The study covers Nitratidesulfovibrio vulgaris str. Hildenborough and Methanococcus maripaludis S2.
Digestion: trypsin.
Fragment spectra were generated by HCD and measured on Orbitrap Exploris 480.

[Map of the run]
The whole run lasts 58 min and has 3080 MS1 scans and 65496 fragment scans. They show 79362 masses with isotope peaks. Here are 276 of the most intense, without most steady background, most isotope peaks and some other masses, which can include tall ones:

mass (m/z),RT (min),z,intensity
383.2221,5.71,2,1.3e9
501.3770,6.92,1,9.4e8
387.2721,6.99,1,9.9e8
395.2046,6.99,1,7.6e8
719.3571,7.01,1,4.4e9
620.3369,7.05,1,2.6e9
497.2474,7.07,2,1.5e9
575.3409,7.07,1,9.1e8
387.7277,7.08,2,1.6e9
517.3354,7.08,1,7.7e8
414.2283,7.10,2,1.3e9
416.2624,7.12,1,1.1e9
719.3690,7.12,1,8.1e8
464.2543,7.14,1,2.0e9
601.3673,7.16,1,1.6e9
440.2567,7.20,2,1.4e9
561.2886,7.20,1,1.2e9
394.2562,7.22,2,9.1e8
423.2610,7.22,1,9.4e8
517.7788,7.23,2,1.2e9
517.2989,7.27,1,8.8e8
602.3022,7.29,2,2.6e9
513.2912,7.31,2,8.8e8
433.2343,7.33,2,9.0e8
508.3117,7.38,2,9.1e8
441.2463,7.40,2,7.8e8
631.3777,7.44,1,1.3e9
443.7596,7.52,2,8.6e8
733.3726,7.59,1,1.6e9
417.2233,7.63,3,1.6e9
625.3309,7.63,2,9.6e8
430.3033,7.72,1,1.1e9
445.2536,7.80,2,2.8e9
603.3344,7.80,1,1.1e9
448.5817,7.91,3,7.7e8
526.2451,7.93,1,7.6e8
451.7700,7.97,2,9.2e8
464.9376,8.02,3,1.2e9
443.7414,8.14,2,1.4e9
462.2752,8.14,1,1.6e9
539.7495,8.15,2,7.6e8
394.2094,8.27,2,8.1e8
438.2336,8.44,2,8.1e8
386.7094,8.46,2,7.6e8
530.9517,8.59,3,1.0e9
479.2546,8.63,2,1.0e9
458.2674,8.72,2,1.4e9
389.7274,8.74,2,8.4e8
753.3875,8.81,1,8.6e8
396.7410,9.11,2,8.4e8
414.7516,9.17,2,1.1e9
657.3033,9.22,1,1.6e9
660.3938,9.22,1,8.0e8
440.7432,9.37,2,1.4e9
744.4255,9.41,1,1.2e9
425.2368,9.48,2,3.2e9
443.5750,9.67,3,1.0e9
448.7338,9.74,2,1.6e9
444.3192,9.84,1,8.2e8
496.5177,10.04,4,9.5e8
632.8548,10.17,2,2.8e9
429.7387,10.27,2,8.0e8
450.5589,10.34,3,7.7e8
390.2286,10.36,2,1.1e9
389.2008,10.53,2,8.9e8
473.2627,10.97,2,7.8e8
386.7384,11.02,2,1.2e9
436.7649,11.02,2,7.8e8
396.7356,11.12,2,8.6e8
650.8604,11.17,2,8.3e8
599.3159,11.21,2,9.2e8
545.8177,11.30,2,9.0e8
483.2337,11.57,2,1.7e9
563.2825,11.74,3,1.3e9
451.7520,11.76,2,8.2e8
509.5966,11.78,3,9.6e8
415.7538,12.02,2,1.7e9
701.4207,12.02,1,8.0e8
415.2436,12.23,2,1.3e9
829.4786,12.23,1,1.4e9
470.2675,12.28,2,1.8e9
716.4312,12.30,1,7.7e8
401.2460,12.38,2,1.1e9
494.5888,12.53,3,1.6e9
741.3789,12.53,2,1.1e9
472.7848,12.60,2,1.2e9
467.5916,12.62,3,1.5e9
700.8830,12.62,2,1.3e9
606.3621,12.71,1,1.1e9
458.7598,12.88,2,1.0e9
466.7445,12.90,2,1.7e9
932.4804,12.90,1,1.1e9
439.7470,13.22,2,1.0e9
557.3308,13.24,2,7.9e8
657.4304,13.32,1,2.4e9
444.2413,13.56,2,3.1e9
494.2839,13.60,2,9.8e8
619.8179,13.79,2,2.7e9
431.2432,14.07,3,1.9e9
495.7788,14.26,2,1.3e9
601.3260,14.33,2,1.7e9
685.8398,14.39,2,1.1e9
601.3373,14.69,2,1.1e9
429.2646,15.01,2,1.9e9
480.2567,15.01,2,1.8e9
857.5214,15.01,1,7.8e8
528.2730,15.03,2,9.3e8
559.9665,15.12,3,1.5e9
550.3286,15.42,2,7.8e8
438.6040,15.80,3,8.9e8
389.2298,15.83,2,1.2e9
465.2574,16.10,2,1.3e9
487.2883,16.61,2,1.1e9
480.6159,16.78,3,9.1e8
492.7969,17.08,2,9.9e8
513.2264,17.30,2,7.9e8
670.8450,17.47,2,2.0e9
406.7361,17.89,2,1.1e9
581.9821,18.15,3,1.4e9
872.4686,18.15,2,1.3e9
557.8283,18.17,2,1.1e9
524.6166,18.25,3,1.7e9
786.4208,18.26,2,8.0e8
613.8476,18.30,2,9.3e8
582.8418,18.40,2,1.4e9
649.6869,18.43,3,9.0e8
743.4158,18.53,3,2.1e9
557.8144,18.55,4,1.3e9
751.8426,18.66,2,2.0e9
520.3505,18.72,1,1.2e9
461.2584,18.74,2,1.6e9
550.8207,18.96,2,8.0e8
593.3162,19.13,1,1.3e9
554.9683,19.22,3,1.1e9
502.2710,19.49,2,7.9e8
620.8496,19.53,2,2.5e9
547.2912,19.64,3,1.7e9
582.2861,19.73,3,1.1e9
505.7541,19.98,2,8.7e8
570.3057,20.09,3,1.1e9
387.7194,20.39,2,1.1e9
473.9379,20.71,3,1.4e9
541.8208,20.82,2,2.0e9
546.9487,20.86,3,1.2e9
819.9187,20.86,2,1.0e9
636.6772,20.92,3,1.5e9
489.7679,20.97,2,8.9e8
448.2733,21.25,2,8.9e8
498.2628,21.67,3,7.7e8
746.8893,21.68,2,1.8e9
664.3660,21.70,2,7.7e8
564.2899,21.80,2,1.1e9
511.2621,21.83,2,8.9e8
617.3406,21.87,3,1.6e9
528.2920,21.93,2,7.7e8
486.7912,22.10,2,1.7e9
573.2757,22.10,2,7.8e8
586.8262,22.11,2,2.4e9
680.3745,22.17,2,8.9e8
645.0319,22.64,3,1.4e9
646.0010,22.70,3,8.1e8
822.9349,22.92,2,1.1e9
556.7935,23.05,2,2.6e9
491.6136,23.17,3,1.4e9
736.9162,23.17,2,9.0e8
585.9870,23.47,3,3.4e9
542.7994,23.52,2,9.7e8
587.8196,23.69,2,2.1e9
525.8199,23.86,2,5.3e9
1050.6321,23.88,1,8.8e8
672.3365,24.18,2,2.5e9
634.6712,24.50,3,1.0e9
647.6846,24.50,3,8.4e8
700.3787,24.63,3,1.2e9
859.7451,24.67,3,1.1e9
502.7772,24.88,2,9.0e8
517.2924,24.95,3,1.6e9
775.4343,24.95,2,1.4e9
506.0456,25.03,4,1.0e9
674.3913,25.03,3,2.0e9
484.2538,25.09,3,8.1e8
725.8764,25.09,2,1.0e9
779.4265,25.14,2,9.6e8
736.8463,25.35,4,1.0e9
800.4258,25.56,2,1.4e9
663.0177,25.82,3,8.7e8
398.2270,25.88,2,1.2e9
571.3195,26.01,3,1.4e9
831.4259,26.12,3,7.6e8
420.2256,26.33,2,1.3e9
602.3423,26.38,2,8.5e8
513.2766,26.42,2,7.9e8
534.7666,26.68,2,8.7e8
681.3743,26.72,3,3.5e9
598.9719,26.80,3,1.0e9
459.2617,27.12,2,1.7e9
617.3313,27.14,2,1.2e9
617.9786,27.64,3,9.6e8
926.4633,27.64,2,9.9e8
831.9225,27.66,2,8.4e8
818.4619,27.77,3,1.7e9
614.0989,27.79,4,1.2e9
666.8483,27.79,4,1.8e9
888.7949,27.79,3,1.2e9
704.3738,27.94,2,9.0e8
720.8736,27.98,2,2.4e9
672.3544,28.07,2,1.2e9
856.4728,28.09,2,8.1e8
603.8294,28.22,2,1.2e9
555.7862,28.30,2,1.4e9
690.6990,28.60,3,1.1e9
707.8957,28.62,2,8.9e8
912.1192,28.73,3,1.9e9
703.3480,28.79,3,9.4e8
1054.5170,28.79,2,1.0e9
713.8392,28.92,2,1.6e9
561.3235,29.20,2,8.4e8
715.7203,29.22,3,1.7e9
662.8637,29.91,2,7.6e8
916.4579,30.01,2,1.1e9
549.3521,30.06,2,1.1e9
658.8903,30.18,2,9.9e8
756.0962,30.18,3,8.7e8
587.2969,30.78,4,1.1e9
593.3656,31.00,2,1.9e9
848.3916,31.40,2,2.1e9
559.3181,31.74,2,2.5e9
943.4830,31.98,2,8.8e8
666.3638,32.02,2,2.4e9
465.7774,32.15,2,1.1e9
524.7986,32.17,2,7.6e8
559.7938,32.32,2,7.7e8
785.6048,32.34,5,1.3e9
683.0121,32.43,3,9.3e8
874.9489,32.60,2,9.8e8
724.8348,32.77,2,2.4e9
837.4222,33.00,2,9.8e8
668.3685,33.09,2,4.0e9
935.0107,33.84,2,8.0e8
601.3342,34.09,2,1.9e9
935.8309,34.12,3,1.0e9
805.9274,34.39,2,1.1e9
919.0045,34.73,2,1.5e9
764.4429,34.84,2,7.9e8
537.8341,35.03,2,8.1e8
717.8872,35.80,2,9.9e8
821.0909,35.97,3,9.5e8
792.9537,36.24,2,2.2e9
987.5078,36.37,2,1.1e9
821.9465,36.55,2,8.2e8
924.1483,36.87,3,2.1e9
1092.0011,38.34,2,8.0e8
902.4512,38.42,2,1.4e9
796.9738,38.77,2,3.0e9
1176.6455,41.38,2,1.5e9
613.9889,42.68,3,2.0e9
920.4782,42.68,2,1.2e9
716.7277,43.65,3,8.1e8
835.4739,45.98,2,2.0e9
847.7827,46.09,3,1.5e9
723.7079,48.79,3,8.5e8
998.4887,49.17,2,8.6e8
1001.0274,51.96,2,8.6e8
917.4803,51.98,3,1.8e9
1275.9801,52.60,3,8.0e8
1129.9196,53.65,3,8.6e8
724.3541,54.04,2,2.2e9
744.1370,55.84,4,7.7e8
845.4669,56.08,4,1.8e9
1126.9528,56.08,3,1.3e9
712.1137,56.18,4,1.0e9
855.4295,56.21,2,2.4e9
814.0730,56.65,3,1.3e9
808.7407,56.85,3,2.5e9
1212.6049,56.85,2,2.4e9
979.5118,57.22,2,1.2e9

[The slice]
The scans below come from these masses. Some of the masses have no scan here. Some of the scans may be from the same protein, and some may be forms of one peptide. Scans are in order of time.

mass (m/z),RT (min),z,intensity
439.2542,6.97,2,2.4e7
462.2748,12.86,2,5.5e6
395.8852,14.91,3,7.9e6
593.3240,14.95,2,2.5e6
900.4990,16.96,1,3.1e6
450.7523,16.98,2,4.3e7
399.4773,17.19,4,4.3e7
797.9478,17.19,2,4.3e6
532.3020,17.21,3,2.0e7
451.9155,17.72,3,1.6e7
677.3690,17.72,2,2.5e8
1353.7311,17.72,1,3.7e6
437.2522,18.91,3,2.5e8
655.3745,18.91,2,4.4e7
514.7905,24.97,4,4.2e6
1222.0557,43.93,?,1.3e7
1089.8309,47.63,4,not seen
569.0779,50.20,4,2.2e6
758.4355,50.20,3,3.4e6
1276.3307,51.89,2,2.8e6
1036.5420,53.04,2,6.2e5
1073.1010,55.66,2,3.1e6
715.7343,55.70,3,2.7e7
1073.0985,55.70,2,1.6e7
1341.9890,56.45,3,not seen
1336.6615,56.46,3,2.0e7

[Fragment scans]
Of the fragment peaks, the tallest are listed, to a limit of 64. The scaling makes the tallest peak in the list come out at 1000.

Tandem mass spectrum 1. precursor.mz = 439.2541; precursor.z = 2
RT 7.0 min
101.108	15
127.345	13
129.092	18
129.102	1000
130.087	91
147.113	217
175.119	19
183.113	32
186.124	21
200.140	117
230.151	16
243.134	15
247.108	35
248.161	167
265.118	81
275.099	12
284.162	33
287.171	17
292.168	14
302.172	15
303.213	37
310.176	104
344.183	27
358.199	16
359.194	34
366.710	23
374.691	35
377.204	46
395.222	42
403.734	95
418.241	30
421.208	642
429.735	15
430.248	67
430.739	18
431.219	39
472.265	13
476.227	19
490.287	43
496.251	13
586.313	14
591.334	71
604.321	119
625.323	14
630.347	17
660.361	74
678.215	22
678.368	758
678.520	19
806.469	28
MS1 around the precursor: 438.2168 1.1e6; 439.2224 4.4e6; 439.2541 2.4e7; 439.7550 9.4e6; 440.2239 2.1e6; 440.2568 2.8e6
Peak identities: 147.11 is y(1) +K; 248.16 is y(2) +T; 377.20 is y(3) +E; 490.29 is y(4) +L; 591.33 is y(5) +T; 678.37 is y(6) +S; 806.47 is y(7) +K; 403.73 is y(7)++; 200.14 is b(2) +AK; 287.17 is b(3) +S; 630.35 is b(6) +TLE; 129.10 is y(1)-H2O; 130.09 is y(1)-NH3; 230.15 is y(2)-H2O; 359.19 is y(3)-H2O; 660.36 is y(6)-H2O; 395.22 is y(7)-NH3++; 183.11 is b(2)-NH3; 430.25 is parent-H2O++; 430.74 is parent-NH3++; 243.13 is LE internal; 284.16 is STL-H2O internal; 302.17 is STL internal; 344.18 is TLE internal; 101.11 is K immonium
Best candidate: AKSTLETK, very strong, 99%
Source protein: Conserved archaeal protein (MMP0083, Q6M135)

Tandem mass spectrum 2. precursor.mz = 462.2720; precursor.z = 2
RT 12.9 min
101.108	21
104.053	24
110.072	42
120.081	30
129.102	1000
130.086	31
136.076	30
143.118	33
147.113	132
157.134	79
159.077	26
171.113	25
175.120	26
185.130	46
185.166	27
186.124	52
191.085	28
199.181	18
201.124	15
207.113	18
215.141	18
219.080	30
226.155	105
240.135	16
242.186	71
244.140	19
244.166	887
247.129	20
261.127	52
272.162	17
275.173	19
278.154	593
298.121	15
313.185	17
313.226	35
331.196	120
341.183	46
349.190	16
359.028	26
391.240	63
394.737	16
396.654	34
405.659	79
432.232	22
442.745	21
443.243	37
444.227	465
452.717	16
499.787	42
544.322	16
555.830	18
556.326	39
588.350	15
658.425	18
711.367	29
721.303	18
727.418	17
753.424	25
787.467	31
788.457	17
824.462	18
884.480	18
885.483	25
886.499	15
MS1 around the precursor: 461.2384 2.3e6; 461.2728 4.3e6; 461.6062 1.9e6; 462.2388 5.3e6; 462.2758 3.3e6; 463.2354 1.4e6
Peak identities: none made
Best candidate: unidentified

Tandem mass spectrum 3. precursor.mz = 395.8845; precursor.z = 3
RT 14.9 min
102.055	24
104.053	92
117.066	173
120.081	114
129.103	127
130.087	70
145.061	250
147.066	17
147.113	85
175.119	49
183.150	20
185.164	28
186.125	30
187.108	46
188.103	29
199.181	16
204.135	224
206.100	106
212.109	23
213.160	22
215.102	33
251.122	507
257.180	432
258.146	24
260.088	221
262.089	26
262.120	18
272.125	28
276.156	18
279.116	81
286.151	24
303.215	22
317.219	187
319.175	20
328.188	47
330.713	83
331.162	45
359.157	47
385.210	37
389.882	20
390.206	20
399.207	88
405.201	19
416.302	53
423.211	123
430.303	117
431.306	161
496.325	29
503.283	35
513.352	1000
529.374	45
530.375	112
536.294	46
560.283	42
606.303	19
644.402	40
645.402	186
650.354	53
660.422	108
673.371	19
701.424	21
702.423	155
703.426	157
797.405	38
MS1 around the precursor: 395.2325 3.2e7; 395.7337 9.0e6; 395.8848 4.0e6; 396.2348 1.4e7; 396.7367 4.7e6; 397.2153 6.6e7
Peak identities: 147.11 is y(1) +K; 276.16 is y(2) +E; 503.28 is y(4) +NL; 650.35 is y(5) +F; 286.15 is b(2) +ER; 423.21 is b(3) +H; 212.11 is b(3)++; 536.29 is b(4) +I; 797.41 is b(6) +FN; 399.21 is b(6)++; 129.10 is y(1)-H2O; 130.09 is y(1)-NH3; 258.15 is y(2)-H2O; 405.20 is b(3)-H2O; 102.06 is a(1); 389.88 is parent-H2O+++; 390.21 is parent-NH3+++; 120.08 is F immonium
Best candidate: ERHIFNLEK, strong, 90%
Source protein: Conserved archaeal protein (MMP0083, Q6M135)

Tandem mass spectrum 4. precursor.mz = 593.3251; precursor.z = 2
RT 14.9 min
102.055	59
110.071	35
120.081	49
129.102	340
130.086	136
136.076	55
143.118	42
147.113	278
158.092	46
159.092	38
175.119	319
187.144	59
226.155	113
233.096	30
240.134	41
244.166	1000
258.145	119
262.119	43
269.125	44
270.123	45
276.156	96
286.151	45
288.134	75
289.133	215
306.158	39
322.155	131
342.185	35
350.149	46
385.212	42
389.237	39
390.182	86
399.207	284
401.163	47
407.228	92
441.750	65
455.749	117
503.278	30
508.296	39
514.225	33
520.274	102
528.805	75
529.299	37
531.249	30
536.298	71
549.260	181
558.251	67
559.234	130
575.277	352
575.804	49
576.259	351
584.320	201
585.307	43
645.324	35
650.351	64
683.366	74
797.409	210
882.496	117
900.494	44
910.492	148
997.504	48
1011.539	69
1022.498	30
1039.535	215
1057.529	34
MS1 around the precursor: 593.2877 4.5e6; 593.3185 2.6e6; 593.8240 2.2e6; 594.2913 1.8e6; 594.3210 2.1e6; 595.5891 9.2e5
The same neutral mass as scan 3, at another charge and at about the same time. Shared peaks include that scan's b(2), b(4), b(6), b(6)++, y(1), y(2), y(4) and y(5).
Peak identities: 147.11 is y(1) +K; 276.16 is y(2) +E; 389.24 is y(3) +L; 503.28 is y(4) +N; 650.35 is y(5) +F; 900.49 is y(7) +HI; 528.81 is y(8)++ +R; 286.15 is b(2) +ER; 536.30 is b(4) +HI; 683.37 is b(5) +F; 342.19 is b(5)++; 797.41 is b(6) +N; 399.21 is b(6)++; 910.49 is b(7) +L; 455.75 is b(7)++; 1039.54 is b(8) +E; 520.27 is b(8)++; 129.10 is y(1)-H2O; 130.09 is y(1)-NH3; 258.15 is y(2)-H2O; 441.75 is y(7)-H2O++; 269.13 is b(2)-NH3; 1022.50 is b(8)-NH3; 102.06 is a(1); 882.50 is a(7); 1011.54 is a(8); 584.32 is parent-H2O++; 110.07 is H immonium; 120.08 is F immonium
Best candidate: ERHIFNLEK, very strong, 99%
Source protein: Conserved archaeal protein (MMP0083, Q6M135)

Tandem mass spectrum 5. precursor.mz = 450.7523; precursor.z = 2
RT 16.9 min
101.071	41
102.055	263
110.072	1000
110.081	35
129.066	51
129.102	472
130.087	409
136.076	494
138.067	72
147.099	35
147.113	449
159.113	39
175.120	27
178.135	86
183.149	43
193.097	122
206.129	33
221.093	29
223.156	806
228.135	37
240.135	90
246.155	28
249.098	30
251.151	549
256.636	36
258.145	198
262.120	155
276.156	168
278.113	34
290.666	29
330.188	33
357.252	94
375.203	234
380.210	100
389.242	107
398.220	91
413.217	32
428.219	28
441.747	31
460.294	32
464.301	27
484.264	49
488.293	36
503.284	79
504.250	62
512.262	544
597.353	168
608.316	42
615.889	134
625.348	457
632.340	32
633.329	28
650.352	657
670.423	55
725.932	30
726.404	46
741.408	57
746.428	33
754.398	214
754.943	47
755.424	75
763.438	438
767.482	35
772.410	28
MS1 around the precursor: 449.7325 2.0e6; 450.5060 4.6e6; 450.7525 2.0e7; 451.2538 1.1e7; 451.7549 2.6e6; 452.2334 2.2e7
Compared with scan 3, the neutral mass is about 285.14 Da lighter. The peaks in common include that scan's y(1), y(2), y(4) and y(5). Shifted by that mass, divided by the ion's charge: scan 3's b(4) to 251.15 (b(2) here), b(6) to 512.26 (b(4) here), b(6)++ to 256.64 (b(4)++ here).
Peak identities: 147.11 is y(1) +K; 276.16 is y(2) +E; 389.24 is y(3) +L; 503.28 is y(4) +N; 650.35 is y(5) +F; 763.44 is y(6) +I; 251.15 is b(2) +HI; 398.22 is b(3) +F; 512.26 is b(4) +N; 256.64 is b(4)++; 625.35 is b(5) +L; 754.40 is b(6) +E; 129.10 is y(1)-H2O; 130.09 is y(1)-NH3; 258.15 is y(2)-H2O; 632.34 is y(5)-H2O; 633.33 is y(5)-NH3; 380.21 is b(3)-H2O; 608.32 is b(5)-NH3; 223.16 is a(2); 597.35 is a(5); 441.75 is parent-H2O++; 228.14 is NL internal; 262.12 is FN internal; 375.20 is IFN internal; 504.25 is FNLE internal; 102.06 is E immonium; 110.07 is H immonium
Best candidate: HIFNLEK, very strong, 99%
Source protein: Conserved archaeal protein (MMP0083, Q6M135)

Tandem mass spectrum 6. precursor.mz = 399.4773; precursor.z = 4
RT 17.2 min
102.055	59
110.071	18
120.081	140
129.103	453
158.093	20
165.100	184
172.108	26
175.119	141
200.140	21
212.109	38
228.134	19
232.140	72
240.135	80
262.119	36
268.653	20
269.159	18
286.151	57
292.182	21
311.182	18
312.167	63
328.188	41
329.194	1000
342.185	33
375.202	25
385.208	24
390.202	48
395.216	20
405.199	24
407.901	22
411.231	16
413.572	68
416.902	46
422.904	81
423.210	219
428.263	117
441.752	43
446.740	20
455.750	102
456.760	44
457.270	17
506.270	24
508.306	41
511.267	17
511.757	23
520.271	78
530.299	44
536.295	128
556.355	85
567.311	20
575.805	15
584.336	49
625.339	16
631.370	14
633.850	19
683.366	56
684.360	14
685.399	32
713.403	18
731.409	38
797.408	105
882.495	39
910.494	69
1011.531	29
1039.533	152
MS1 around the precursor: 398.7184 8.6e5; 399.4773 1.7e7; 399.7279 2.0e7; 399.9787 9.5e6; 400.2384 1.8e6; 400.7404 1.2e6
Compared with scan 4, the neutral mass is about 409.24 Da heavier. Recurring here: scan 4's b(4), b(5), b(5)++, b(6), b(7), b(7)++, b(8) and b(8)++. Shifted by that mass: that scan's y(1) to 556.36 (y(5) here), y(2) to 685.40 (y(6) here).
Peak identities: 175.12 is y(1) +R; 232.14 is y(2) +G; 329.19 is y(3) +P; 165.10 is y(3)++; 428.26 is y(4) +V; 556.36 is y(5) +K; 685.40 is y(6) +E; 530.30 is y(9)++ +FNL; 328.19 is y(11)++++ +HI; 286.15 is b(2) +ER; 423.21 is b(3) +H; 212.11 is b(3)++; 536.30 is b(4) +I; 268.65 is b(4)++; 683.37 is b(5) +F; 342.19 is b(5)++; 797.41 is b(6) +N; 910.49 is b(7) +L; 455.75 is b(7)++; 1039.53 is b(8) +E; 520.27 is b(8)++; 633.85 is b(10)++ +KV; 422.90 is b(10)+++; 158.09 is y(1)-NH3; 311.18 is y(3)-H2O; 312.17 is y(3)-NH3; 411.23 is y(4)-NH3; 405.20 is b(3)-H2O; 390.20 is b(6)-H2O++; 446.74 is b(7)-H2O++; 511.27 is b(8)-H2O++; 511.76 is b(8)-NH3++; 575.81 is b(9)-NH3++; 625.34 is b(10)-NH3++; 102.06 is a(1); 882.50 is a(7); 395.22 is parent-NH3++++; 200.14 is NL-CO internal; 228.13 is NL internal; 262.12 is FN internal; 375.20 is IFN internal; 110.07 is H immonium; 120.08 is F immonium
Best candidate: ERHIFNLEKVPGR, very strong, 98%
Source protein: Conserved archaeal protein (MMP0083, Q6M135)

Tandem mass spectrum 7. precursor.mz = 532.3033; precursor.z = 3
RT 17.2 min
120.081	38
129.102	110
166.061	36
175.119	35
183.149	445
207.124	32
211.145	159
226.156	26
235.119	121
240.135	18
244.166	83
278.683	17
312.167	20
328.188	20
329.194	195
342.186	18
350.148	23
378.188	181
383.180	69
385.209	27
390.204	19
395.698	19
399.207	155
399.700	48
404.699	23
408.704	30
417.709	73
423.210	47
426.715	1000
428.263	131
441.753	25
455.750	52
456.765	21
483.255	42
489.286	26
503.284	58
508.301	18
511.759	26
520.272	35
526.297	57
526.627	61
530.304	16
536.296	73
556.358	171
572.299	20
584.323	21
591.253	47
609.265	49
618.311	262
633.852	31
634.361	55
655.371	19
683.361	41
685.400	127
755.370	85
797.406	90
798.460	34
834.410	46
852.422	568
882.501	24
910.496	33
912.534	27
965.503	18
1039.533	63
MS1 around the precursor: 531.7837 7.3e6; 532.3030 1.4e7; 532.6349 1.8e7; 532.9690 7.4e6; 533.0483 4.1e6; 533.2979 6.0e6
The same neutral mass as scan 6, in a different charge state and at about the same time. Shared peaks include scan 6's b(8)++, b(10)++, y(1), y(3), y(4), y(5), y(6) and y(9)++.
Peak identities: 175.12 is y(1) +R; 329.19 is y(3) +PG; 428.26 is y(4) +V; 556.36 is y(5) +K; 278.68 is y(5)++; 685.40 is y(6) +E; 912.53 is y(8) +NL; 456.77 is y(8)++; 530.30 is y(9)++ +F; 655.37 is y(11)++ +HI; 489.29 is y(12)+++ +R; 423.21 is b(3) +ERH; 536.30 is b(4) +I; 683.36 is b(5) +F; 342.19 is b(5)++; 797.41 is b(6) +N; 399.21 is b(6)++; 910.50 is b(7) +L; 455.75 is b(7)++; 1039.53 is b(8) +E; 520.27 is b(8)++; 584.32 is b(9)++ +K; 633.85 is b(10)++ +V; 312.17 is y(3)-NH3; 390.20 is b(6)-H2O++; 511.76 is b(8)-NH3++; 508.30 is a(4); 882.50 is a(7); 526.30 is parent-H2O+++; 526.63 is parent-NH3+++; 120.08 is F immonium
Best candidate: ERHIFNLEKVPGR, very strong, 99%
Source protein: Conserved archaeal protein (MMP0083, Q6M135)

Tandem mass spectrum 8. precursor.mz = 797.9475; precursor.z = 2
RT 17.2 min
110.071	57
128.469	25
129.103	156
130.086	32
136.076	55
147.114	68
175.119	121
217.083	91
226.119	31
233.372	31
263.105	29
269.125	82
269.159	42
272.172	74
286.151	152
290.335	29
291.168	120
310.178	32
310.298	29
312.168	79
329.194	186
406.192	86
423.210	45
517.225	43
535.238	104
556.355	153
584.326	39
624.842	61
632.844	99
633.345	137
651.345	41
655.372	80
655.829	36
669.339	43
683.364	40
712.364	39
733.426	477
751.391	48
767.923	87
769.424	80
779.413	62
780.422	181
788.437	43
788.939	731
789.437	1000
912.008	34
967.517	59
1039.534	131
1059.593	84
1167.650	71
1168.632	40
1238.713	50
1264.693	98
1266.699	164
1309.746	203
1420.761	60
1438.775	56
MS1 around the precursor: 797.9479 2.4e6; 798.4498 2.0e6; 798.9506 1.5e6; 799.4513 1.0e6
The same neutral mass as scan 6, in a different charge state and at about the same time. The peaks in common include that scan's b(2), b(3), b(5), b(8), y(1), y(3) and y(5).
Peak identities: 175.12 is y(1) +R; 329.19 is y(3) +PG; 556.36 is y(5) +KV; 1059.59 is y(9); 1309.75 is y(11) +HI; 655.37 is y(11)++; 733.43 is y(12)++ +R; 286.15 is b(2) +ER; 423.21 is b(3) +H; 683.36 is b(5) +IF; 1039.53 is b(8) +NLE; 584.33 is b(9)++ +K; 1266.70 is b(10) +V; 1420.76 is b(12) +PG; 312.17 is y(3)-NH3; 269.13 is b(2)-NH3; 624.84 is b(10)-H2O++; 788.94 is parent-H2O++; 789.44 is parent-NH3++; 110.07 is H immonium
Best candidate: ERHIFNLEKVPGR, very strong, 99%
Source protein: Conserved archaeal protein (MMP0083, Q6M135)

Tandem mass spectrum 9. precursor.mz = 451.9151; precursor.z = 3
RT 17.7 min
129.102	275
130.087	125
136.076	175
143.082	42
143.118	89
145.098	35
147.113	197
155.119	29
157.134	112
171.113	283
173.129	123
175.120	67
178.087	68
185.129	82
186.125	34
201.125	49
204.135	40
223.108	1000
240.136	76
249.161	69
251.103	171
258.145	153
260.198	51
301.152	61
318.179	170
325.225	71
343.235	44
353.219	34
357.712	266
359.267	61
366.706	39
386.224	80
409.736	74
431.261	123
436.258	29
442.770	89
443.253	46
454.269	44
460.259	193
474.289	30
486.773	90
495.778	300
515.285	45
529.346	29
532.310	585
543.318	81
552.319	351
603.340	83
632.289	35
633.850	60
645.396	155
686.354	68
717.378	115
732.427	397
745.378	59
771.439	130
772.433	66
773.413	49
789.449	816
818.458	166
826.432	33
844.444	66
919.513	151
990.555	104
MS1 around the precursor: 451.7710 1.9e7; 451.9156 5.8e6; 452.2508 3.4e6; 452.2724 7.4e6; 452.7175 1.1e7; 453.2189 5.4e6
Peak identities: 147.11 is y(1) +K; 260.20 is y(2) +L; 359.27 is y(3) +V; 474.29 is y(4) +D; 603.34 is y(5) +E; 818.46 is y(7) +SK; 409.74 is y(7)++; 919.51 is y(8) +T; 460.26 is y(8)++; 990.56 is y(9) +A; 495.78 is y(9)++; 552.32 is y(10)++ +L; 633.85 is y(11)++ +Y; 251.10 is b(2) +SY; 129.10 is y(1)-H2O; 130.09 is y(1)-NH3; 357.71 is y(6)-NH3++; 486.77 is y(9)-H2O++; 543.32 is y(10)-H2O++; 223.11 is a(2); 157.13 is LA-CO internal; 185.13 is LA internal; 240.14 is KE-H2O internal; 258.15 is KE internal; 136.08 is Y immonium
Best candidate: SYLATSKEDVLK, very strong, 99%
Source protein: Conserved archaeal protein (MMP0083, Q6M135)

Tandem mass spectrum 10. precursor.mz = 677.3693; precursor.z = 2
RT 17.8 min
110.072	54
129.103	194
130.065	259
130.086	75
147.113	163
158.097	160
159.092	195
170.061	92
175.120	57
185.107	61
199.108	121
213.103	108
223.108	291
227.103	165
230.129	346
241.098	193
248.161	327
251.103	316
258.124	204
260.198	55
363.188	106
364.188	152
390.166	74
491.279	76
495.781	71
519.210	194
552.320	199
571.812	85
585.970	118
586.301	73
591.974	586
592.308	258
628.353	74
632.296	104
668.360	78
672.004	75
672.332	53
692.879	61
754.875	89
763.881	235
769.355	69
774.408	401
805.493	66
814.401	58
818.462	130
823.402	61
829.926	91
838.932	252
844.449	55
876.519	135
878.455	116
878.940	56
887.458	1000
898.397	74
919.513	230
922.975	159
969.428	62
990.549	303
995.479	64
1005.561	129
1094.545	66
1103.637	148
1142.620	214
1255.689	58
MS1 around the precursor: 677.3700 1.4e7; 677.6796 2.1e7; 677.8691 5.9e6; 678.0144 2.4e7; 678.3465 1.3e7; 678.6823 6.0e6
Same neutral mass as scan 9, in a different charge state and at about the same time. Recurring here: scan 9's b(2), y(1), y(2), y(7), y(8), y(9), y(9)++ and y(10)++.
Peak identities: 147.11 is y(1) +K; 260.20 is y(2) +L; 818.46 is y(7); 919.51 is y(8) +T; 990.55 is y(9) +A; 495.78 is y(9)++; 1103.64 is y(10) +L; 552.32 is y(10)++; 251.10 is b(2) +SY; 364.19 is b(3) +L; 995.48 is b(9); 1094.55 is b(10) +V; 129.10 is y(1)-H2O; 130.09 is y(1)-NH3; 223.11 is a(2); 668.36 is parent-H2O++
Best candidate: SYLATSKEDVLK, very strong, 99%
Source protein: Conserved archaeal protein (MMP0083, Q6M135)
Probably mixed in: WAPEYEIHEASKVKDTK (3+), giving 248.16 is y(2); 258.12 is b(2); 363.19 is y(3); 876.52 is y(8); 1005.56 is y(9); 1142.62 is y(10)

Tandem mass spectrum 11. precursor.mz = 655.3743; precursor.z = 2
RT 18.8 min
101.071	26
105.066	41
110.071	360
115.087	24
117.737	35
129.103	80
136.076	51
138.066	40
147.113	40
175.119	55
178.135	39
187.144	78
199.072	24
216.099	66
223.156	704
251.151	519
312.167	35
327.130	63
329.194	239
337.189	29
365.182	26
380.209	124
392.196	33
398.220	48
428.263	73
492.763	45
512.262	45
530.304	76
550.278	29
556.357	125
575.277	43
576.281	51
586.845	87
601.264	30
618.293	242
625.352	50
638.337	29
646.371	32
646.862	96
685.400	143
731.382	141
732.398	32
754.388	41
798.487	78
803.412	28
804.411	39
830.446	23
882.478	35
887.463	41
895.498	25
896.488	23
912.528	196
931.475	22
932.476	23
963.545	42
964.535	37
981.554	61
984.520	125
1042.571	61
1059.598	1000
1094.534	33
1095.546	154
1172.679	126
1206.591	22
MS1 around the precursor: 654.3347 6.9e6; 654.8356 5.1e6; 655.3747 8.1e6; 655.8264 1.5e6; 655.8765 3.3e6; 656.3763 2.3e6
Against scan 6, this peptide measures about 285.15 Da lighter. The peaks in common include scan 6's y(1), y(3), y(4), y(5), y(6) and y(9)++. Shifted by that mass: that scan's b(4) to 251.15 (b(2) here), b(5) to 398.22 (b(3) here), b(6) to 512.26 (b(4) here), b(7) to 625.35 (b(5) here), b(8) to 754.39 (b(6) here).
Peak identities: 175.12 is y(1) +R; 329.19 is y(3) +PG; 428.26 is y(4) +V; 556.36 is y(5) +K; 685.40 is y(6) +E; 798.49 is y(7) +L; 912.53 is y(8) +N; 1059.60 is y(9) +F; 530.30 is y(9)++; 1172.68 is y(10) +I; 586.85 is y(10)++; 251.15 is b(2) +HI; 398.22 is b(3) +F; 512.26 is b(4) +N; 625.35 is b(5) +L; 754.39 is b(6) +E; 882.48 is b(7) +K; 981.55 is b(8) +V; 312.17 is y(3)-NH3; 895.50 is y(8)-NH3; 1042.57 is y(9)-NH3; 380.21 is b(3)-H2O; 963.55 is b(8)-H2O; 964.54 is b(8)-NH3; 223.16 is a(2); 646.37 is parent-H2O++; 646.86 is parent-NH3++; 110.07 is H immonium
Best candidate: HIFNLEKVPGR, very strong, 99%
Source protein: Conserved archaeal protein (MMP0083, Q6M135)

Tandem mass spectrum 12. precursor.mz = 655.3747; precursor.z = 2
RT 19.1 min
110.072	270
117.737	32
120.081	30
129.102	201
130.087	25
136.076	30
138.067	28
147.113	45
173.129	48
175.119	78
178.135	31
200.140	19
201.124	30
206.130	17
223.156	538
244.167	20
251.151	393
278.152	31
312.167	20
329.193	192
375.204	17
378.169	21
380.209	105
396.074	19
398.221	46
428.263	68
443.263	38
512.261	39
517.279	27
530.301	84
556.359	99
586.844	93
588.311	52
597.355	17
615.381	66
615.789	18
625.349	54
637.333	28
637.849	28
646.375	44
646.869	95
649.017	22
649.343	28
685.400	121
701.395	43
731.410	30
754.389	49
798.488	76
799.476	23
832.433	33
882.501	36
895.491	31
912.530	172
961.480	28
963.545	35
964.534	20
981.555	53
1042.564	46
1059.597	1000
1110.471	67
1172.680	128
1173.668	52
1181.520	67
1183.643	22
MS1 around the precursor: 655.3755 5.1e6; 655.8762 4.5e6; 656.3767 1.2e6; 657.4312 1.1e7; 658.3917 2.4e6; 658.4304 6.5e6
Same precursor as scan 11 and at about the same time. Recurring here: scan 11's y(5), y(6), y(7), y(8), y(9), y(9)++, y(10) and y(10)++.
Peak identities: 175.12 is y(1) +R; 329.19 is y(3) +PG; 428.26 is y(4) +V; 556.36 is y(5) +K; 685.40 is y(6) +E; 798.49 is y(7) +L; 912.53 is y(8) +N; 1059.60 is y(9) +F; 530.30 is y(9)++; 1172.68 is y(10) +I; 586.84 is y(10)++; 251.15 is b(2) +HI; 398.22 is b(3) +F; 512.26 is b(4) +N; 625.35 is b(5) +L; 754.39 is b(6) +E; 981.56 is b(8) +KV; 312.17 is y(3)-NH3; 1042.56 is y(9)-NH3; 380.21 is b(3)-H2O; 963.55 is b(8)-H2O; 964.53 is b(8)-NH3; 223.16 is a(2); 597.36 is a(5); 646.38 is parent-H2O++; 375.20 is IFN internal; 110.07 is H immonium; 120.08 is F immonium
Best candidate: HIFNLEKVPGR, very strong, 99%
Source protein: Conserved archaeal protein (MMP0083, Q6M135)

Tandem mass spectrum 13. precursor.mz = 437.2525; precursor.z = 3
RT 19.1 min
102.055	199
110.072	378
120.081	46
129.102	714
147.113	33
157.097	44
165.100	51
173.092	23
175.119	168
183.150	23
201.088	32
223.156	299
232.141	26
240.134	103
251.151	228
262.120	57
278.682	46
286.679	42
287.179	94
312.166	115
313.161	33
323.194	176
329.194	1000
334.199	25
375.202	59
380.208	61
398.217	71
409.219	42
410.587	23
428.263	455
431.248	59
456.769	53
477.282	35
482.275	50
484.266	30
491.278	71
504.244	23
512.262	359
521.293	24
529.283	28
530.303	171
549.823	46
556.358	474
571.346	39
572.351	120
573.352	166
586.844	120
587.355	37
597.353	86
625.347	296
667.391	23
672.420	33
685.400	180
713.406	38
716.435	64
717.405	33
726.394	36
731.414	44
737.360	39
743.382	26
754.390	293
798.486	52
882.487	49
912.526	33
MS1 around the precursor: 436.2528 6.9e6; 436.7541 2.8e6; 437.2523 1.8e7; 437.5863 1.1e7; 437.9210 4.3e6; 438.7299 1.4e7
The same neutral mass as scan 12, at another charge and at about the same time. The peaks in common include that scan's y(3), y(4), y(5), y(6), y(7), y(8), y(9)++ and y(10)++.
Peak identities: 175.12 is y(1) +R; 232.14 is y(2) +G; 329.19 is y(3) +P; 165.10 is y(3)++; 428.26 is y(4) +V; 556.36 is y(5) +K; 278.68 is y(5)++; 685.40 is y(6) +E; 798.49 is y(7) +L; 912.53 is y(8) +N; 456.77 is y(8)++; 530.30 is y(9)++ +F; 586.84 is y(10)++ +I; 251.15 is b(2) +HI; 398.22 is b(3) +F; 512.26 is b(4) +N; 625.35 is b(5) +L; 754.39 is b(6) +E; 882.49 is b(7) +K; 491.28 is b(8)++ +V; 312.17 is y(3)-NH3; 667.39 is y(6)-H2O; 334.20 is y(6)-H2O++; 521.29 is y(9)-H2O++; 380.21 is b(3)-H2O; 737.36 is b(6)-NH3; 482.28 is b(8)-H2O++; 223.16 is a(2); 484.27 is a(4); 597.35 is a(5); 726.39 is a(6); 431.25 is parent-H2O+++; 262.12 is FN internal; 375.20 is IFN internal; 504.24 is FNLE internal; 102.06 is E immonium; 110.07 is H immonium; 120.08 is F immonium
Best candidate: HIFNLEKVPGR, very strong, 99%
Source protein: Conserved archaeal protein (MMP0083, Q6M135)

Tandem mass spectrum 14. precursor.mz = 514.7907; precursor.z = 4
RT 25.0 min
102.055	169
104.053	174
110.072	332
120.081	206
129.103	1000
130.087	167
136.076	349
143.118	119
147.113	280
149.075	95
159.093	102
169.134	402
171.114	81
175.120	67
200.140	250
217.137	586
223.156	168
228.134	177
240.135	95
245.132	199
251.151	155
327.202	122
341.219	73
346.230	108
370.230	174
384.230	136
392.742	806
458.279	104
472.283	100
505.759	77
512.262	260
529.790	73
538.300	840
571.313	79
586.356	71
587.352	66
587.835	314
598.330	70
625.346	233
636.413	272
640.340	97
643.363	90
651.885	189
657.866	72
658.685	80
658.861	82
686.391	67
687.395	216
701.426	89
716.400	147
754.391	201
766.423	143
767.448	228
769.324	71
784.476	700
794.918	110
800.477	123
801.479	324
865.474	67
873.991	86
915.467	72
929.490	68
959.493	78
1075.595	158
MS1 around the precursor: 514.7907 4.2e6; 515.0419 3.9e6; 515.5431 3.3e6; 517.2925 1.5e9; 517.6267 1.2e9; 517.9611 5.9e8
Against scan 13, the neutral mass is about 746.40 Da heavier. Shared peaks include that scan's b(2), b(4), b(5) and b(6). Shifted by that mass, divided by the ion's charge: scan 13's y(3) to 1075.60 (y(9) here), y(3)++ to 538.30 (y(9)++ here), y(5)++ to 651.89 (y(11)++ here).
Peak identities: 147.11 is y(1) +K; 1075.60 is y(9); 538.30 is y(9)++; 587.84 is y(10)++ +V; 651.89 is y(11)++ +K; 716.40 is y(12)++ +E; 251.15 is b(2) +HI; 512.26 is b(4) +FN; 625.35 is b(5) +L; 754.39 is b(6) +E; 873.99 is b(15)++; 129.10 is y(1)-H2O; 130.09 is y(1)-NH3; 529.79 is y(9)-NH3++; 643.36 is y(11)-NH3++; 687.40 is b(12)-NH3++; 865.47 is b(15)-NH3++; 223.16 is a(2); 370.23 is a(3); 102.06 is E immonium; 110.07 is H immonium; 120.08 is F immonium; 136.08 is Y immonium
Best candidate: HIFNLEKVPGRVIENYK, very strong, 99%
Source protein: Conserved archaeal protein (MMP0083, Q6M135)

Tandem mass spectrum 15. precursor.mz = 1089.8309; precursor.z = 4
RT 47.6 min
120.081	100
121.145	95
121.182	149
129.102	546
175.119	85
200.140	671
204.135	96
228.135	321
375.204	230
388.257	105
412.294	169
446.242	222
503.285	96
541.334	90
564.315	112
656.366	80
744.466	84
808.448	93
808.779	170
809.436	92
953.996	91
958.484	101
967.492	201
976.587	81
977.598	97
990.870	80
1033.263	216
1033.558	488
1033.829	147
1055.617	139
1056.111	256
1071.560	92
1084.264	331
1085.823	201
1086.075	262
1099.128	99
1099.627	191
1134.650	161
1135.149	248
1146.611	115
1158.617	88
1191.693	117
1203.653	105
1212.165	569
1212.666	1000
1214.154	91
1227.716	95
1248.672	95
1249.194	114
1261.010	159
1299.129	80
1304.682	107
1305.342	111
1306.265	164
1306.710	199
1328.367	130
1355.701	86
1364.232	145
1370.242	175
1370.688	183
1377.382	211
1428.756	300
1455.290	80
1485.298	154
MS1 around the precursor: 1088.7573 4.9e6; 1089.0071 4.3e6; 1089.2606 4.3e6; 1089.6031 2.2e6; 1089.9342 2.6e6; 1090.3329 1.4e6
Peak identities: none made
Best candidate: unassigned
A peptide near this m/z would explain some peaks: GIKIEDDDIASPSGKLTIADHLVSLLFIER (3+), giving 175.12 is y(1); 412.29 is b(4); 541.33 is b(5); 564.32 is y(4); 656.37 is b(6); 976.59 is y(8)

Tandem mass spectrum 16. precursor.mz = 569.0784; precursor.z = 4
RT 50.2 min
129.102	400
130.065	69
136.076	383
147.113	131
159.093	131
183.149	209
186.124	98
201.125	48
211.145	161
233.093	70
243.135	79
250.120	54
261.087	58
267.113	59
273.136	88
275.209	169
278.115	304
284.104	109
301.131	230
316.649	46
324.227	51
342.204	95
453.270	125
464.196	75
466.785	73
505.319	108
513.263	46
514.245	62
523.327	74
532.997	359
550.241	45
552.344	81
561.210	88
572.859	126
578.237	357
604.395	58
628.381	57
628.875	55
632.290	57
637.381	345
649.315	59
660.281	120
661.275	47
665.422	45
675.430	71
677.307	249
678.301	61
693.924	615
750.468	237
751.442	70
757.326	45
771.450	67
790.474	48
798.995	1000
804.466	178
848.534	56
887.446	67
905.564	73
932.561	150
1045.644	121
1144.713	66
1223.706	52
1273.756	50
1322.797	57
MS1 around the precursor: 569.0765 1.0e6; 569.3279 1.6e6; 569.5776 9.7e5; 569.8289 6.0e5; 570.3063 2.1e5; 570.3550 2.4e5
Peak identities: 147.11 is y(1) +K; 275.21 is y(2) +K; 505.32 is y(4) +MV; 604.40 is y(5) +V; 675.43 is y(6) +A; 804.47 is y(7) +E; 932.56 is y(8) +K; 466.79 is y(8)++; 1045.64 is y(9) +L; 523.33 is y(9)++; 1144.71 is y(10) +V; 572.86 is y(10)++; 1273.76 is y(11) +E; 637.38 is y(11)++; 693.92 is y(12)++ +L; 750.47 is y(13)++ +I; 799.00 is y(14)++ +P; 533.00 is y(14)+++; 848.53 is y(15)++ +V; 278.12 is b(2) +YN; 464.20 is b(3) +W; 578.24 is b(4) +N; 677.31 is b(5) +V; 887.45 is b(7) +PI; 129.10 is y(1)-H2O; 628.38 is y(11)-H2O++; 628.88 is y(11)-NH3++; 790.47 is y(14)-NH3++; 261.09 is b(2)-NH3; 561.21 is b(4)-NH3; 660.28 is b(5)-NH3; 757.33 is b(6)-NH3; 250.12 is a(2); 550.24 is a(4); 649.32 is a(5); 183.15 is PI-CO internal; 211.15 is PI internal; 243.14 is LE internal; 273.14 is NW-CO internal; 301.13 is NW internal; 324.23 is PIL internal; 342.20 is LEV internal; 453.27 is PILE internal; 514.25 is NWNV internal; 552.34 is PILEV internal; 665.42 is PILEVL internal; 136.08 is Y immonium; 159.09 is W immonium
Best candidate: YNWNVPILEVLKEAVMVKK, very strong, 99%
Source protein: Conserved archaeal protein (MMP0083, Q6M135)

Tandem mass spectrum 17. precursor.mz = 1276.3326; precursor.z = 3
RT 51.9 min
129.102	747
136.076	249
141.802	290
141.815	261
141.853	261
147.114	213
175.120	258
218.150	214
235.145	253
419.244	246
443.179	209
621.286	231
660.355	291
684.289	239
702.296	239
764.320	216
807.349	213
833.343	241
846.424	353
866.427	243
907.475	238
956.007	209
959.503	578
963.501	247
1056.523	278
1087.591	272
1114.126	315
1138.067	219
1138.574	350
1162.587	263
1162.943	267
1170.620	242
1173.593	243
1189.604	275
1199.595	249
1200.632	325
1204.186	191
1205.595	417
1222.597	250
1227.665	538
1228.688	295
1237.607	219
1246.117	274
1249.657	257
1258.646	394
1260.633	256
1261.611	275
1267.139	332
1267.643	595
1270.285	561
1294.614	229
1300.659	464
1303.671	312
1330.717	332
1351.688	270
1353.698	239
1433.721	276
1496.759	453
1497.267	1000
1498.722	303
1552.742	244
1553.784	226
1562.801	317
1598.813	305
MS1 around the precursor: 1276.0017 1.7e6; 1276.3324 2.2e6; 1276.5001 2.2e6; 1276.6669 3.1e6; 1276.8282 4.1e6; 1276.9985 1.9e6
Peak identities: none made
Best candidate: unidentified

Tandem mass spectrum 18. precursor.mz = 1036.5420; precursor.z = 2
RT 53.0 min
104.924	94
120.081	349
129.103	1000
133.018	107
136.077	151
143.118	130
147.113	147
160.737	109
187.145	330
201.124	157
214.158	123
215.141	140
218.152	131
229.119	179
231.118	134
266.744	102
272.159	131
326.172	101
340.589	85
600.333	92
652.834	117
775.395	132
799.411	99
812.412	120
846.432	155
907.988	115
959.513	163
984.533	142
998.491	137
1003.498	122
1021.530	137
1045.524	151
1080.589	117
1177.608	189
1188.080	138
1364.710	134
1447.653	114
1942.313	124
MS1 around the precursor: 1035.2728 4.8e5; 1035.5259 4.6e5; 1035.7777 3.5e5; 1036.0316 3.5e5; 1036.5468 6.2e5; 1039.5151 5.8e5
Peak identities: none made
Best candidate: no peptide assigned

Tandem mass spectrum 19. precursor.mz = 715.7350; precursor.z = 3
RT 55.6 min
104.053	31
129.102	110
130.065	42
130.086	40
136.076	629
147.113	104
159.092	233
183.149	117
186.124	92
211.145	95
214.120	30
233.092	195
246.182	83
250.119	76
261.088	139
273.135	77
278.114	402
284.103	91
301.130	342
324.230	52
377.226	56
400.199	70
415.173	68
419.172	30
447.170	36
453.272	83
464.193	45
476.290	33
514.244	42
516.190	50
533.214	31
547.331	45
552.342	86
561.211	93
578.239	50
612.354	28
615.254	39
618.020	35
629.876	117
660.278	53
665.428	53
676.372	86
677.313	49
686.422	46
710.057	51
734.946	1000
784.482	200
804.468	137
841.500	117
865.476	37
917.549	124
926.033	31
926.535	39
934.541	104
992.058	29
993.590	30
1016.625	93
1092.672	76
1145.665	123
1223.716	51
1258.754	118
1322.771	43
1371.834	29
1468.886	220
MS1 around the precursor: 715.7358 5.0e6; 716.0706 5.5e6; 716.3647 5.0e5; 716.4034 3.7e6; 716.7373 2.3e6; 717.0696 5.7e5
Against scan 16, the neutral mass is about 128.10 Da lighter. Recurring here: scan 16's b(2), b(3), b(4), b(5) and y(1). Shifted by that mass: that scan's y(4) to 377.23 (y(3) here), y(5) to 476.29 (y(4) here), y(6) to 547.33 (y(5) here), y(7) to 676.37 (y(6) here), y(8) to 804.47 (y(7) here).
Peak identities: 147.11 is y(1) +K; 246.18 is y(2) +V; 377.23 is y(3) +M; 476.29 is y(4) +V; 547.33 is y(5) +A; 676.37 is y(6) +E; 804.47 is y(7) +K; 917.55 is y(8) +L; 1016.63 is y(9) +V; 1145.67 is y(10) +E; 1258.75 is y(11) +L; 629.88 is y(11)++; 1371.83 is y(12) +I; 686.42 is y(12)++; 1468.89 is y(13) +P; 734.95 is y(13)++; 784.48 is y(14)++ +V; 841.50 is y(15)++ +N; 934.54 is y(16)++ +W; 278.11 is b(2) +YN; 464.19 is b(3) +W; 578.24 is b(4) +N; 677.31 is b(5) +V; 129.10 is y(1)-H2O; 130.09 is y(1)-NH3; 926.03 is y(16)-NH3++; 261.09 is b(2)-NH3; 447.17 is b(3)-NH3; 561.21 is b(4)-NH3; 660.28 is b(5)-NH3; 250.12 is a(2); 710.06 is parent-NH3+++; 183.15 is PI-CO internal; 186.12 is NV-CO internal; 211.15 is PI internal; 214.12 is NV internal; 273.14 is NW-CO internal; 301.13 is NW internal; 324.23 is PIL internal; 400.20 is WNV internal; 415.17 is NWN internal; 453.27 is PILE internal; 514.24 is NWNV internal; 552.34 is PILEV internal; 665.43 is PILEVL internal; 104.05 is M immonium; 136.08 is Y immonium; 159.09 is W immonium; 926.54 is y(16)-NH3++ M+1
Best candidate: YNWNVPILEVLKEAVMVK, very strong, 99%
Source protein: Conserved archaeal protein (MMP0083, Q6M135)

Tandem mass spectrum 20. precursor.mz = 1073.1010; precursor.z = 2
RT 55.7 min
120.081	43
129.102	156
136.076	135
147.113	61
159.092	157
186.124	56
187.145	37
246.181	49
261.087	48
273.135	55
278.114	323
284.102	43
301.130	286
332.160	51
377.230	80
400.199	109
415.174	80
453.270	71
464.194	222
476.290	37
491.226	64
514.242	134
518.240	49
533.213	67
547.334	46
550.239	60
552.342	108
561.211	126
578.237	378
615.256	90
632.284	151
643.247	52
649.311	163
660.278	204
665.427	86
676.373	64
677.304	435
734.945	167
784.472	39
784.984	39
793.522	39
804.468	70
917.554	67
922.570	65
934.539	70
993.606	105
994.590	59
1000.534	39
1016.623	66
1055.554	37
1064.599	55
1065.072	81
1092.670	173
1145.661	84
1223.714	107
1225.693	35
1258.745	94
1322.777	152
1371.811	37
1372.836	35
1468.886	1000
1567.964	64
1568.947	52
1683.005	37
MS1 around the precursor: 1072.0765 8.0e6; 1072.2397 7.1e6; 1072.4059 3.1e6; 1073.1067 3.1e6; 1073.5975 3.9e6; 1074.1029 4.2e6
Same neutral mass as scan 19, in a different charge state and at about the same time. The peaks in common include scan 19's y(8), y(9), y(10), y(11), y(13), y(13)++, y(14)++ and y(16)++.
Peak identities: 147.11 is y(1) +K; 246.18 is y(2) +V; 476.29 is y(4) +VM; 547.33 is y(5) +A; 676.37 is y(6) +E; 804.47 is y(7) +K; 917.55 is y(8) +L; 1016.62 is y(9) +V; 1145.66 is y(10) +E; 1258.75 is y(11) +L; 1468.89 is y(13) +PI; 734.95 is y(13)++; 1567.96 is y(14) +V; 784.47 is y(14)++; 934.54 is y(16)++ +WN; 278.11 is b(2) +YN; 464.19 is b(3) +W; 578.24 is b(4) +N; 677.30 is b(5) +V; 1000.53 is b(8) +PIL; 129.10 is y(1)-H2O; 261.09 is b(2)-NH3; 561.21 is b(4)-NH3; 660.28 is b(5)-NH3; 550.24 is a(4); 649.31 is a(5); 273.14 is NW-CO internal; 301.13 is NW internal; 400.20 is WNV internal; 415.17 is NWN internal; 453.27 is PILE internal; 514.24 is NWNV internal; 552.34 is PILEV internal; 665.43 is PILEVL internal; 136.08 is Y immonium; 159.09 is W immonium
Best candidate: YNWNVPILEVLKEAVMVK, very strong, 99%
Source protein: Conserved archaeal protein (MMP0083, Q6M135)

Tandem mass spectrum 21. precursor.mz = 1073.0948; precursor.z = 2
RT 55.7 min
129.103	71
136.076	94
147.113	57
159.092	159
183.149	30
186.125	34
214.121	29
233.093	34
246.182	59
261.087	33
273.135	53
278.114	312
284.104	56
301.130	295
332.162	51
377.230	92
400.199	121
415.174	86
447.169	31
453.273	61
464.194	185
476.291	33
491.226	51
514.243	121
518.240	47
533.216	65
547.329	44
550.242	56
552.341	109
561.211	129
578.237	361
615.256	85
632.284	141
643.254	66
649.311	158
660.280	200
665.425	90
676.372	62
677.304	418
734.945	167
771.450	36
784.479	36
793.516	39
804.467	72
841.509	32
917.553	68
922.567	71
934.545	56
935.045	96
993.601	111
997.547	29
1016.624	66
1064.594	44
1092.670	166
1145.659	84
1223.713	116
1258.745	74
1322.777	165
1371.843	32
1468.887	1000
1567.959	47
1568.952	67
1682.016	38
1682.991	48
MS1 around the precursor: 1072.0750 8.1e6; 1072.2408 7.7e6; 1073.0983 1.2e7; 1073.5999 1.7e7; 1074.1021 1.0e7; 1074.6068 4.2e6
The same neutral mass as scan 19, in a different charge state and at about the same time. The peaks in common include that scan's y(10), y(11), y(12), y(13), y(13)++, y(14)++, y(15)++ and y(16)++.
Peak identities: 147.11 is y(1) +K; 246.18 is y(2) +V; 476.29 is y(4) +VM; 547.33 is y(5) +A; 676.37 is y(6) +E; 804.47 is y(7) +K; 917.55 is y(8) +L; 1016.62 is y(9) +V; 1145.66 is y(10) +E; 1258.75 is y(11) +L; 1371.84 is y(12) +I; 1468.89 is y(13) +P; 734.95 is y(13)++; 1567.96 is y(14) +V; 784.48 is y(14)++; 1682.02 is y(15) +N; 841.51 is y(15)++; 934.55 is y(16)++ +W; 278.11 is b(2) +YN; 464.19 is b(3) +W; 578.24 is b(4) +N; 677.30 is b(5) +V; 129.10 is y(1)-H2O; 261.09 is b(2)-NH3; 447.17 is b(3)-NH3; 561.21 is b(4)-NH3; 660.28 is b(5)-NH3; 550.24 is a(4); 649.31 is a(5); 1064.59 is parent-NH3++; 186.13 is NV-CO internal; 214.12 is NV internal; 273.14 is NW-CO internal; 301.13 is NW internal; 400.20 is WNV internal; 415.17 is NWN internal; 453.27 is PILE internal; 514.24 is NWNV internal; 552.34 is PILEV internal; 665.43 is PILEVL internal; 136.08 is Y immonium; 159.09 is W immonium; 935.05 is y(16)++ M+1; 1568.95 is y(14) M+1
Best candidate: YNWNVPILEVLKEAVMVK, very strong, 99%
Source protein: Conserved archaeal protein (MMP0083, Q6M135)

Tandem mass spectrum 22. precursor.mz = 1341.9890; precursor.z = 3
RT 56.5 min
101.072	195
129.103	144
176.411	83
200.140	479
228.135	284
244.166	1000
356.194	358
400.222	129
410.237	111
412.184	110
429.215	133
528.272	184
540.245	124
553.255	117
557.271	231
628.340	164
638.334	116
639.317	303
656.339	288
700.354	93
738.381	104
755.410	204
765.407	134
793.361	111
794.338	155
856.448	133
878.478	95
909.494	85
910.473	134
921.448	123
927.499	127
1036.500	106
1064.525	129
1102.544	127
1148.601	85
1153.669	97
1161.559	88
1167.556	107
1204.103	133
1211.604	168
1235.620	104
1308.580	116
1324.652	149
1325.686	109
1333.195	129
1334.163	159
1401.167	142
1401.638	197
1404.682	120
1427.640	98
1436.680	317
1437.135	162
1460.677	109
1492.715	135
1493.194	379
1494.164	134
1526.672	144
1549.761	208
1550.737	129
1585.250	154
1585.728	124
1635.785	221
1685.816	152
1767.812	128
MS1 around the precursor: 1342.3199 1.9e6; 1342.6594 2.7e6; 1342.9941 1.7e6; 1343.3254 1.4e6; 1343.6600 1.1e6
Peak identities: 244.17 is y(2) +PK; 793.36 is y(6); 921.45 is y(7) +K; 1526.67 is y(12); 1767.81 is y(15) +GAI; 1492.72 is y(26)++; 228.14 is b(2) +NI; 356.19 is b(3) +Q; 557.27 is b(6) +SGG; 656.34 is b(7) +V; 755.41 is b(8) +V; 856.45 is b(9) +T; 927.50 is b(10) +A; 1153.67 is b(12) +IL; 129.10 is y(1)-H2O; 1427.64 is y(25)-NH3++; 540.25 is b(6)-NH3; 638.33 is b(7)-H2O; 639.32 is b(7)-NH3; 738.38 is b(8)-NH3; 909.49 is b(10)-H2O; 910.47 is b(10)-NH3; 200.14 is a(2); 628.34 is a(7); 101.07 is Q immonium
Best candidate: NIQSGGVVTAILANAFDEDLIDGAIVMMEDKWTM(ox)DPK, strong, 90%
Source protein: Conserved archaeal protein (MMP0083, Q6M135)

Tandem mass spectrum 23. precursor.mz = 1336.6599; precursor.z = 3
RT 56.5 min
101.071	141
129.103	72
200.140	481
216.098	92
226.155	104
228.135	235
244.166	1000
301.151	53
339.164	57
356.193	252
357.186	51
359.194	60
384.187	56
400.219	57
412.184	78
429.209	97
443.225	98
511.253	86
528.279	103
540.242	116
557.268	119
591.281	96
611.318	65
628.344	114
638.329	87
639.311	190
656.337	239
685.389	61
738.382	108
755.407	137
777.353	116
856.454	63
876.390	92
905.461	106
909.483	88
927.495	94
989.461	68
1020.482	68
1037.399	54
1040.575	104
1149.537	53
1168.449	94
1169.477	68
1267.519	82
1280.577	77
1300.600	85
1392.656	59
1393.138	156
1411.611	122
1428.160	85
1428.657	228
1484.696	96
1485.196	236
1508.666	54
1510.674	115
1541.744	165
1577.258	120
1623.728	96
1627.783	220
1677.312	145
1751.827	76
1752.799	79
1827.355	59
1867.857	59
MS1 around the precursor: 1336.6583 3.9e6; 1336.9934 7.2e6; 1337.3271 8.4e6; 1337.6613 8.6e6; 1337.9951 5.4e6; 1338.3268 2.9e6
Against scan 22, this peptide measures about 15.99 Da lighter. The peaks in common include that scan's b(2), b(3), b(6), b(7), b(8), b(9), b(10) and y(2). Shifted by that mass, divided by the ion's charge: that scan's y(7) to 905.46, y(12) to 1510.67, y(15) to 1751.83, y(26)++ to 1484.70.
Peak identities: 244.17 is y(2) +PK; 359.19 is y(3) +D; 591.28 is y(5) +TM; 777.35 is y(6) +W; 905.46 is y(7) +K; 1020.48 is y(8) +D; 1149.54 is y(9) +E; 1280.58 is y(10) +M; 1411.61 is y(11) +M; 1510.67 is y(12) +V; 1751.83 is y(15) +GAI; 1428.16 is y(25)++; 1484.70 is y(26)++ +L; 228.14 is b(2) +NI; 356.19 is b(3) +Q; 443.23 is b(4) +S; 557.27 is b(6) +GG; 656.34 is b(7) +V; 755.41 is b(8) +V; 856.45 is b(9) +T; 927.50 is b(10) +A; 1040.58 is b(11) +I; 129.10 is y(1)-H2O; 226.16 is y(2)-H2O; 339.16 is b(3)-NH3; 540.24 is b(6)-NH3; 638.33 is b(7)-H2O; 639.31 is b(7)-NH3; 738.38 is b(8)-NH3; 909.48 is b(10)-H2O; 200.14 is a(2); 628.34 is a(7); 216.10 is QS internal; 301.15 is SGGV internal; 101.07 is Q immonium; 1428.66 is y(25)++ M+1; 1485.20 is y(26)++ M+1
Best candidate: NIQSGGVVTAILANAFDEDLIDGAIVMMEDKWTMDPK, very strong, 99%
Source protein: Conserved archaeal protein (MMP0083, Q6M135)

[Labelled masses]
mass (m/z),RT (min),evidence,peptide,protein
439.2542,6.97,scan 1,AKSTLETK,Conserved archaeal protein (Q6M135)
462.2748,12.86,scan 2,unknown,-
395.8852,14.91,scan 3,ERHIFNLEK,Conserved archaeal protein (Q6M135)
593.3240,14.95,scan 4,ERHIFNLEK,Conserved archaeal protein (Q6M135)
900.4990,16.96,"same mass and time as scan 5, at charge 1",HIFNLEK,Conserved archaeal protein (Q6M135)
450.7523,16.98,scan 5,HIFNLEK,Conserved archaeal protein (Q6M135)
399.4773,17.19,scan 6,ERHIFNLEKVPGR,Conserved archaeal protein (Q6M135)
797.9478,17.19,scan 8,ERHIFNLEKVPGR,Conserved archaeal protein (Q6M135)
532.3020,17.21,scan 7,ERHIFNLEKVPGR,Conserved archaeal protein (Q6M135)
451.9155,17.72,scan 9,SYLATSKEDVLK,Conserved archaeal protein (Q6M135)
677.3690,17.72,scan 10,SYLATSKEDVLK,Conserved archaeal protein (Q6M135)
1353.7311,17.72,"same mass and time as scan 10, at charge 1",SYLATSKEDVLK,Conserved archaeal protein (Q6M135)
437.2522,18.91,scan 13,HIFNLEKVPGR,Conserved archaeal protein (Q6M135)
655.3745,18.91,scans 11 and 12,HIFNLEKVPGR,Conserved archaeal protein (Q6M135)
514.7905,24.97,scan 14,HIFNLEKVPGRVIENYK,Conserved archaeal protein (Q6M135)
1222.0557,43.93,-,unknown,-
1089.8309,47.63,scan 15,unknown,-
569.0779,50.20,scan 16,YNWNVPILEVLKEAVMVKK,Conserved archaeal protein (Q6M135)
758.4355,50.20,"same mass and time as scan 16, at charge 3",YNWNVPILEVLKEAVMVKK,Conserved archaeal protein (Q6M135)
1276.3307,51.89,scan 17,unknown,-
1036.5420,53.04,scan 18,unknown,-
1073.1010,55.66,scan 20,YNWNVPILEVLKEAVMVK,Conserved archaeal protein (Q6M135)
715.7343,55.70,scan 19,YNWNVPILEVLKEAVMVK,Conserved archaeal protein (Q6M135)
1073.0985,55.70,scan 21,YNWNVPILEVLKEAVMVK,Conserved archaeal protein (Q6M135)
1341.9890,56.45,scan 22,NIQSGGVVTAILANAFDEDLIDGAIVMMEDKWTM(ox)DPK,Conserved archaeal protein (Q6M135)
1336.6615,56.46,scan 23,NIQSGGVVTAILANAFDEDLIDGAIVMMEDKWTMDPK,Conserved archaeal protein (Q6M135)

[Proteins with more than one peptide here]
- Scans 1, 3, 4, 5, 6, 7, 8, 9, 10, 11, 12, 13, 14, 16, 19, 20, 21, 22 and 23: 10 peptides of Conserved archaeal protein (MMP0083, Q6M135). These scans cover residues 87-162 and 168-186 of its 359 residues.